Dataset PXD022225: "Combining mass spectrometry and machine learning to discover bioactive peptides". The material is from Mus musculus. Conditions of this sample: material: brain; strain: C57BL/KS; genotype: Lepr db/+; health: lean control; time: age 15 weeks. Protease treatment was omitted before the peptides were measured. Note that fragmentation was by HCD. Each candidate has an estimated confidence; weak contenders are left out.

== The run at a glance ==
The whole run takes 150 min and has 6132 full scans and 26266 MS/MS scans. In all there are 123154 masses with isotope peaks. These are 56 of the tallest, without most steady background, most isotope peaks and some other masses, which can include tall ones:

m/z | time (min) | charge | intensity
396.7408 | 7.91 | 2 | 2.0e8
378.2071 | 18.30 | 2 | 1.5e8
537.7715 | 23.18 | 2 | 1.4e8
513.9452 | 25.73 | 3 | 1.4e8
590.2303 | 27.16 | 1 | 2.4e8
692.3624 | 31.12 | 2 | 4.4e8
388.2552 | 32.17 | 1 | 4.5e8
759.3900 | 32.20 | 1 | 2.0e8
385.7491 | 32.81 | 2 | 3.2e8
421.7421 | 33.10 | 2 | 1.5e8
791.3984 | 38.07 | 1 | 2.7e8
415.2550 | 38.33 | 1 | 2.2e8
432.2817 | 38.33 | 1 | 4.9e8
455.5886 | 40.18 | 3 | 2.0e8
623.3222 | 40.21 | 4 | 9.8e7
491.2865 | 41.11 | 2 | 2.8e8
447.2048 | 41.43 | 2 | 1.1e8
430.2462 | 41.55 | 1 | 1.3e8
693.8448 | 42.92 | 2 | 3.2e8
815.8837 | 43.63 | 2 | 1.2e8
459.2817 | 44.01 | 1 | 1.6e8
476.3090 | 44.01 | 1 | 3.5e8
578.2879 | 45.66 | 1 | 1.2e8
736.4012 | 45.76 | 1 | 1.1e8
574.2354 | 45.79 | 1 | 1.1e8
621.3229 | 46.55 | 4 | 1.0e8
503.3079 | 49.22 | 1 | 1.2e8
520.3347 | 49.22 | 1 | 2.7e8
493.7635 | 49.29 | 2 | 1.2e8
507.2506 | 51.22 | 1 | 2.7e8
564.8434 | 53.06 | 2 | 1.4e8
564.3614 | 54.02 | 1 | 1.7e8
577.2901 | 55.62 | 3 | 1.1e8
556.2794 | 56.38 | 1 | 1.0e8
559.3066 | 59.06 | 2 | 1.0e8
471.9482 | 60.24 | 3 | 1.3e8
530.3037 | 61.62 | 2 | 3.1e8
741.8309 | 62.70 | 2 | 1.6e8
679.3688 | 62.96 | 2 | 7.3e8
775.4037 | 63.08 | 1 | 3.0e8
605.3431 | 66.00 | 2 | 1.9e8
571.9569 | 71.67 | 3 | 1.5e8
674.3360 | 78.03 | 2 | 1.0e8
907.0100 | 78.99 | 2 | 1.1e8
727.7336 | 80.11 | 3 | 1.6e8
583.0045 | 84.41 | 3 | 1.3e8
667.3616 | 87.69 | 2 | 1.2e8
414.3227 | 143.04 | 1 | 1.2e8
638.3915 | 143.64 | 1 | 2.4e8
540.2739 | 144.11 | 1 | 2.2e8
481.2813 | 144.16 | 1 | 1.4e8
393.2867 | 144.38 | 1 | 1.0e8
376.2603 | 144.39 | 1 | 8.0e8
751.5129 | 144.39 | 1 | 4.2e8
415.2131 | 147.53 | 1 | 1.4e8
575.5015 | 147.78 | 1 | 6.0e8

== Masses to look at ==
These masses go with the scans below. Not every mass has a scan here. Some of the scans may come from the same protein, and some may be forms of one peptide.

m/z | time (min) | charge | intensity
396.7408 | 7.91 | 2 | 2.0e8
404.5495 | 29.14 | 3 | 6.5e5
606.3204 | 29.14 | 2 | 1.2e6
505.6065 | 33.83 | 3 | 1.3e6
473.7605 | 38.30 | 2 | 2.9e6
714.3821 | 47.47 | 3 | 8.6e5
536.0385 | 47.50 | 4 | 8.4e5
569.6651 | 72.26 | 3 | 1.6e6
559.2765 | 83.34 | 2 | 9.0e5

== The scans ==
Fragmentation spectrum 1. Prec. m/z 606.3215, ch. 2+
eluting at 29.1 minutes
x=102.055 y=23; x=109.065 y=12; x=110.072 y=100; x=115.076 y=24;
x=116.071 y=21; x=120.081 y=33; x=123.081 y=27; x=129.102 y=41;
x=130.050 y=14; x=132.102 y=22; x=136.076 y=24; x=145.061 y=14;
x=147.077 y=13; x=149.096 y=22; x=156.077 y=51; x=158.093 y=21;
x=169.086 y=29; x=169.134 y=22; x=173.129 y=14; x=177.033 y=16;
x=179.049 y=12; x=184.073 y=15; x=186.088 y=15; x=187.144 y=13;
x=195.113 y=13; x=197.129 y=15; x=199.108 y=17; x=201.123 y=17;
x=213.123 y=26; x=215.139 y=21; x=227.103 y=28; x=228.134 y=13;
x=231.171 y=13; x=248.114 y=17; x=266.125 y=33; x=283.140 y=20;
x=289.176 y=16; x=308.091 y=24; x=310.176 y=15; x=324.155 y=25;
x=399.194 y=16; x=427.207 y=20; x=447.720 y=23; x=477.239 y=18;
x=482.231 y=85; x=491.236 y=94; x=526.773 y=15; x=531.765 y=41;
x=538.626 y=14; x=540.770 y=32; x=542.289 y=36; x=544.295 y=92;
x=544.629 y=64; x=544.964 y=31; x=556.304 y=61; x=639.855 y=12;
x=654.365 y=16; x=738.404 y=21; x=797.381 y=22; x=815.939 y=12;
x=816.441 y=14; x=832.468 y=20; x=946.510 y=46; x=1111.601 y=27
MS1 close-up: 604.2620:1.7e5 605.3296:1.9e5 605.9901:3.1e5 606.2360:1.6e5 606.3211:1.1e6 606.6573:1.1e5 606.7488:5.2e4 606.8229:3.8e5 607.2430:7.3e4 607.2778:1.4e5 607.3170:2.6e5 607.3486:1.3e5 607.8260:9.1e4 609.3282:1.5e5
Fragment matches: 132.10 y1 +L, 231.17 y2 +V, 832.47 y7, 946.51 y8 +N, 542.29 y9 2+ +H, 266.13 b3 +AGH, 797.38 b7, 399.19 b7 2+, 447.72 b8 2+ +P, 491.24 b9 2+ +S, 540.77 b10 2+ +V, 248.11 b3-H2O, 482.23 b9-H2O 2+, 531.77 b10-H2O 2+, 110.07 imm(H), 120.08 imm(F)
Sequence: AGHNFRNPSVL
Confidence in the match: 0.99
Also possible: n/a

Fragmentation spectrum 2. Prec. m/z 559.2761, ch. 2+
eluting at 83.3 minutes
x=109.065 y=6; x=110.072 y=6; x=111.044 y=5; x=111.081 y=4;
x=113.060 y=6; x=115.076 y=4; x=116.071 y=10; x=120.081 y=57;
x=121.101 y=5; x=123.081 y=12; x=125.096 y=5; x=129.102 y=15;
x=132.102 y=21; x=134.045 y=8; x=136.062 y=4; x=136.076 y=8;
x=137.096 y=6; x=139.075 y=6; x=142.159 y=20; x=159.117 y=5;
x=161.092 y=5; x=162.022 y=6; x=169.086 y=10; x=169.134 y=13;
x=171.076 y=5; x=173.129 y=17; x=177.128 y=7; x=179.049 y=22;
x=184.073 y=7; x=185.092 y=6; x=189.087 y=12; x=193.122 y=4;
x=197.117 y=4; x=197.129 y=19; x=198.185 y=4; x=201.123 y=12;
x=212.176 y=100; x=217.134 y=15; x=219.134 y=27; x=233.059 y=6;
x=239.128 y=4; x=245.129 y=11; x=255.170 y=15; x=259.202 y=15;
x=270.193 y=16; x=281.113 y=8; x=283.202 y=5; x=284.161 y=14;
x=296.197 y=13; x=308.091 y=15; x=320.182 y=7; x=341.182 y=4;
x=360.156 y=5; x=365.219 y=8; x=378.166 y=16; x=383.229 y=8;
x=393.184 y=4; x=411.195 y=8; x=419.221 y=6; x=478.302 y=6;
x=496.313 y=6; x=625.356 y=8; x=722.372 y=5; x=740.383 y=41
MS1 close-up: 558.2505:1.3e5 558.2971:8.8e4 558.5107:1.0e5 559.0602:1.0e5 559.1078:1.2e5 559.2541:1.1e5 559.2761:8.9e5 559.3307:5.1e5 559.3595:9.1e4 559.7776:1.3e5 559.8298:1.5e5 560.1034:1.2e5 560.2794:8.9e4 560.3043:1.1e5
Fragment matches: 134.05 y1 +D, 281.11 y2 +F, 378.17 y3 +P, 197.13 b2 +PV, 296.20 b3 +V, 383.23 b4 +S, 496.31 b5 +I, 625.36 b6 +E, 740.38 b7 +D, 360.16 y3-H2O, 365.22 b4-H2O, 478.30 b5-H2O, 722.37 b7-H2O, 169.13 a2, 120.08 imm(F)
Sequence: PVVSIEDPFD
Confidence in the match: 0.99
Also possible: n/a

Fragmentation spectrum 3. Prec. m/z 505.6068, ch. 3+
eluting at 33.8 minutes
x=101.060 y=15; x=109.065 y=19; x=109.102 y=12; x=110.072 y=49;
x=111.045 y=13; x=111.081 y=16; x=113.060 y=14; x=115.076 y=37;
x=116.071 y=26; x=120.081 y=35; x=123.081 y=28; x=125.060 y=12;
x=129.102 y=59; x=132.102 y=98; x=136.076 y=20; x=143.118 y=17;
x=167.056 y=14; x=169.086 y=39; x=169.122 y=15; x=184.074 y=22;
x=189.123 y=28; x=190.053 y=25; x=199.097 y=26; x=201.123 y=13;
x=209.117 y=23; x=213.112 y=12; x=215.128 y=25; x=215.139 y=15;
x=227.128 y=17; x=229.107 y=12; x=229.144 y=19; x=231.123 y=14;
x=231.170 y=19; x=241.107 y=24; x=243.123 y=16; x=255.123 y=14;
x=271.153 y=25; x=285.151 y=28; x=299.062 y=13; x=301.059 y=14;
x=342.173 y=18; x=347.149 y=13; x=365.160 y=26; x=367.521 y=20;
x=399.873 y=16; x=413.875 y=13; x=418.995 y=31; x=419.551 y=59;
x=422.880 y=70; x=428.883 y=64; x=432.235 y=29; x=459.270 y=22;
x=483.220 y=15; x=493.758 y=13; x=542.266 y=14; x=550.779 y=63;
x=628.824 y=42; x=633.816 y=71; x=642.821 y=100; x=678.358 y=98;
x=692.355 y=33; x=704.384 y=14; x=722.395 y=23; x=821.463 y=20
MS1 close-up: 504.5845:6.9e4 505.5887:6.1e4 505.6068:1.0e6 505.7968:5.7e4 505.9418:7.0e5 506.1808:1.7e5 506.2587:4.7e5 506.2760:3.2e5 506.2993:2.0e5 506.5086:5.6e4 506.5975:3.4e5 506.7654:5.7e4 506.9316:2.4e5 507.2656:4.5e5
Against scan 1, this peptide measures about 303.17 Da heavier. Shared peaks include scan 1's y1 and y2. Shifted by that mass, divided by the ion's charge: that scan's b7 2+ to 550.78 (b9 2+ here), b9 2+ to 642.82 (b11 2+ here), b10 2+ to 692.36 (b12 2+ here).
Fragment matches: 132.10 y1 +L, 231.17 y2 +V, 432.24 b4, 285.15 b5 2+ +H, 342.17 b6 2+ +N, 493.76 b8 2+ +FR, 550.78 b9 2+ +N, 642.82 b11 2+ +PS, 692.36 b12 2+ +V, 542.27 b9-NH3 2+, 633.82 b11-H2O 2+, 110.07 imm(H), 120.08 imm(F)
Sequence: RFAGHNFRNPSVL
Confidence in the match: 0.99
Also possible: n/a

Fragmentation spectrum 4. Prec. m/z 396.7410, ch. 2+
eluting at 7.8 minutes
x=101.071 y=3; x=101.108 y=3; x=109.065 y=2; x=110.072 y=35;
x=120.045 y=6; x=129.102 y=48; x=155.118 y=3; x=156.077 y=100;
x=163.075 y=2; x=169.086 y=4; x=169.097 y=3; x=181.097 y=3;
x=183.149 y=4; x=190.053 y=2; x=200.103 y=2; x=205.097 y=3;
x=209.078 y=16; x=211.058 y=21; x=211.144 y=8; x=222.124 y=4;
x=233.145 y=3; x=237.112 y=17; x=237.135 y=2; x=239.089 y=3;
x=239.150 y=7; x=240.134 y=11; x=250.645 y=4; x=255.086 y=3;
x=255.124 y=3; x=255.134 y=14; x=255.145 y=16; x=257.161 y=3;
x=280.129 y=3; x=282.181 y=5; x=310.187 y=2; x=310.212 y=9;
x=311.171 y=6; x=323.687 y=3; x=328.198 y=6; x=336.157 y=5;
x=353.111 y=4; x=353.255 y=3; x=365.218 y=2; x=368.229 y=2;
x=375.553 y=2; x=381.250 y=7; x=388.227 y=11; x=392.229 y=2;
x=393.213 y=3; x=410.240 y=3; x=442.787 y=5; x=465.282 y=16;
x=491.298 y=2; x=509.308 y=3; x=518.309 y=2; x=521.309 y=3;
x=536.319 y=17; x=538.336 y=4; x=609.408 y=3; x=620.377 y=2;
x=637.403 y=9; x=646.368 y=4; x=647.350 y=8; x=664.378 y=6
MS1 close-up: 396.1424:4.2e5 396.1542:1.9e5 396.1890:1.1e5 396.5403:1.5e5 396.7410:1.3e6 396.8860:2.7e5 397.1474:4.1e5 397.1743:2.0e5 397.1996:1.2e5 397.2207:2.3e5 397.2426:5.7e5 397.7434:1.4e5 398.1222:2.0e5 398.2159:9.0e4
Fragment matches: nothing assigned
Sequence: no reliable match

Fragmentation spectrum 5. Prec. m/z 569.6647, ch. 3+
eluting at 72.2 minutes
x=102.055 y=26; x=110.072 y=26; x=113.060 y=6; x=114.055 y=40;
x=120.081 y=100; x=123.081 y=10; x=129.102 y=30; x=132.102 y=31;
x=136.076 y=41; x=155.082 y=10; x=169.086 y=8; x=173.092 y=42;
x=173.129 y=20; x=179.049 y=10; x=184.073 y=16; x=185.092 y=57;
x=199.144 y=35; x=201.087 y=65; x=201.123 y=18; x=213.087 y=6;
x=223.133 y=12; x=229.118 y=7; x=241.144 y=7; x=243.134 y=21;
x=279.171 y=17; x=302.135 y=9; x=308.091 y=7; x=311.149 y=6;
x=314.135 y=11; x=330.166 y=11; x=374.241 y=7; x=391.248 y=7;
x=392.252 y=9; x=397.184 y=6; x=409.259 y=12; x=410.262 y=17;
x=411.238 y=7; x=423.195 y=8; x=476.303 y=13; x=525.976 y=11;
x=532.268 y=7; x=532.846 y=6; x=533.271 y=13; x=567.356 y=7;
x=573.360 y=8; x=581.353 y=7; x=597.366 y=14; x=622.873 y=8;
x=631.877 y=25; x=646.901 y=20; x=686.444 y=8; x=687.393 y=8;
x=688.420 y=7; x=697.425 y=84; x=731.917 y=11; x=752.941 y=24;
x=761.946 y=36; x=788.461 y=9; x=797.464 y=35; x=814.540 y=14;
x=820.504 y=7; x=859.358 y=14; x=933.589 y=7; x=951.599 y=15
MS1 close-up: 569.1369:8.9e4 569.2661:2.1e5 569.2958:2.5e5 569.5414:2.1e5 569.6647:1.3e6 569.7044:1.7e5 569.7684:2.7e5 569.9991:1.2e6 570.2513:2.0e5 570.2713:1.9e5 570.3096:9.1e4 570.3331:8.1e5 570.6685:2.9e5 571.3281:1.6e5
Fragment matches: 132.10 y1 +L, 573.36 y5, 686.44 y6 +L, 814.54 y7 +K, 951.60 y8 +H, 476.30 y8 2+, 532.85 y9 2+ +L, 597.37 y10 2+ +E, 646.90 y11 2+ +V, 697.43 y12 2+ +T, 761.95 y13 2+ +E, 797.46 y14 2+ +A, 114.06 b1 +[Acetyl]-A, 185.09 b2 +A, 314.14 b3 +E, 243.13 y2-H2O, 933.59 y8-H2O, 688.42 y12-H2O 2+, 752.94 y13-H2O 2+, 788.46 y14-H2O 2+, 173.09 internal AE-CO, 173.13 internal TV-CO, 201.09 internal AE, 201.12 internal TV, 229.12 internal VE, 302.14 internal AET, 330.17 internal ETV, 102.06 imm(E), 110.07 imm(H)
Sequence: [Acetyl]-AAETVELHKLKLAEL
Confidence in the match: 0.99
Also possible: n/a

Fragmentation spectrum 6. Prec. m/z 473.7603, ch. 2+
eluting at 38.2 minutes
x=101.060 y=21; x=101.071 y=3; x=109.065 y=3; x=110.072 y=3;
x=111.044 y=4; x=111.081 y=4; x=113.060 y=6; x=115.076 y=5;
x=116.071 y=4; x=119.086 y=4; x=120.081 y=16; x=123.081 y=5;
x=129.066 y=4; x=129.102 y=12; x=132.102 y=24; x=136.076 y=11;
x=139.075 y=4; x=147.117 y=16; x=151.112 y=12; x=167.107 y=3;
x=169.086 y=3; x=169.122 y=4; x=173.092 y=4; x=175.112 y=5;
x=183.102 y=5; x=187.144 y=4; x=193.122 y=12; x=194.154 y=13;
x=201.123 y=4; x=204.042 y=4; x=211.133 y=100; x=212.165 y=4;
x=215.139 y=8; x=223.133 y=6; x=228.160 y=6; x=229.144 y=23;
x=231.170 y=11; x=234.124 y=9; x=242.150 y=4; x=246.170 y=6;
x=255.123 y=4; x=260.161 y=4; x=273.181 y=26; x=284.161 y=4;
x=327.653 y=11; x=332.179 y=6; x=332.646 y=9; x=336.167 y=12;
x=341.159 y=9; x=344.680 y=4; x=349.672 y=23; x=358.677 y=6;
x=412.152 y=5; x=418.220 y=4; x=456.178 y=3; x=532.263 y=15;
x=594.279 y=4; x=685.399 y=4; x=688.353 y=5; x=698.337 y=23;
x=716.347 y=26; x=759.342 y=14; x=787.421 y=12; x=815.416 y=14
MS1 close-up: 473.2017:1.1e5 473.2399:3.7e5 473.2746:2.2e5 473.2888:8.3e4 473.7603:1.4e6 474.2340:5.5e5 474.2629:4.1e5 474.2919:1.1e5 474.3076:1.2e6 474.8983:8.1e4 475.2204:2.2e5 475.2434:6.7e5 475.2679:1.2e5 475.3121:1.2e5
Relative to scan 1, the neutral mass is about 265.12 Da lighter. The peaks in common include that scan's y1 and y2. Shifted by that mass, divided by the ion's charge: that scan's b7 to 532.26 (b4 here), b9 2+ to 358.68 (b6 2+ here).
Fragment matches: 132.10 y1 +L, 231.17 y2 +V, 685.40 y6, 418.22 b3 +NFR, 532.26 b4 +N, 716.35 b6 +PS, 358.68 b6 2+, 815.42 b7 +V, 698.34 b6-H2O, 349.67 b6-H2O 2+, 234.12 a2, 688.35 a6, 787.42 a7, 284.16 internal PSV, 120.08 imm(F)
Sequence: NFRNPSVL
Confidence in the match: 0.99
Also possible: n/a

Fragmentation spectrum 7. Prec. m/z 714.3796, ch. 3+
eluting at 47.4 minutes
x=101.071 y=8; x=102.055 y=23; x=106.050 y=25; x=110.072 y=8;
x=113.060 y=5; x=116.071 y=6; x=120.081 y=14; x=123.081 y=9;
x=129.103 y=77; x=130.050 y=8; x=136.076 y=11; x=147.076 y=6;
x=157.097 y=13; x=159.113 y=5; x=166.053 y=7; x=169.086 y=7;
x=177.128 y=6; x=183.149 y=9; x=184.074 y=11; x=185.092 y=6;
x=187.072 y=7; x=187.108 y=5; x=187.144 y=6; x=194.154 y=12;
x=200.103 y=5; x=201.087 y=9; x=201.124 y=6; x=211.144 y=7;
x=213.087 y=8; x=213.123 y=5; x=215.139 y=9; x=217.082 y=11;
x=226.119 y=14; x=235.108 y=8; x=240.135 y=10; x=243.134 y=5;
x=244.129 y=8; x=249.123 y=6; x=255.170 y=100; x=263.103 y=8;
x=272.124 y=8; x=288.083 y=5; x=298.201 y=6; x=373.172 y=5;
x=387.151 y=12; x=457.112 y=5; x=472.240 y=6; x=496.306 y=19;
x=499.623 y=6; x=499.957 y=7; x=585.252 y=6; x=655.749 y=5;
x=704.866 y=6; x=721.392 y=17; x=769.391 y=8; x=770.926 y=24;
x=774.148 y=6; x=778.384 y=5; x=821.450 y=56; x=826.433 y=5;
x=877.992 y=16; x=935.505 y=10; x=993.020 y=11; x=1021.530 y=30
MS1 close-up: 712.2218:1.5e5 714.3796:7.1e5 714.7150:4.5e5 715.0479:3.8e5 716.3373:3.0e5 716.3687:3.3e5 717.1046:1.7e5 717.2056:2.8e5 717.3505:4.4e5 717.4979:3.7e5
Fragment matches: 721.39 y12 2+, 770.93 y13 2+ +V, 821.45 y14 2+ +T, 877.99 y15 2+ +L, 935.51 y16 2+ +D, 993.02 y17 2+ +D, 1021.53 y18 2+ +G, 157.10 b2 +VG, 272.12 b3 +D, 387.15 b4 +D, 130.05 y1-H2O, 129.10 a2, 244.13 a3, 288.08 internal GDD, 102.06 imm(E)
Sequence: VGDDLTVTNPKRIERAVEE
Confidence in the match: 0.90
Also possible: n/a

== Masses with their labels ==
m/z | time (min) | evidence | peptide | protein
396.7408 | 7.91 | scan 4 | unlabelled | -
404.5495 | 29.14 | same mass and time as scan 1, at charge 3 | AGHNFRNPSVL | Eno2
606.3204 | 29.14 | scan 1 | AGHNFRNPSVL | Eno2
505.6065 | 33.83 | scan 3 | RFAGHNFRNPSVL | Eno2
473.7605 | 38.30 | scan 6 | NFRNPSVL | Eno2
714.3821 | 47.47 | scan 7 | VGDDLTVTNPKRIERAVEE | Eno2
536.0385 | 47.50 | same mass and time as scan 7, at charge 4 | VGDDLTVTNPKRIERAVEE | Eno2
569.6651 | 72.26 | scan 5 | [Acetyl]-AAETVELHKLKLAEL | Sarnp
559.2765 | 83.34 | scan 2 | PVVSIEDPFD | Eno2 (or a close relative)

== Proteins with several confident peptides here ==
- Scans 1, 2, 3, 6 and 7: 5 peptides of Gamma-enolase (Eno2, P17183). These scans cover residues 288-297, 316-334 and 422-434 of its 434 residues. 1 of the peptides could also come from a close relative.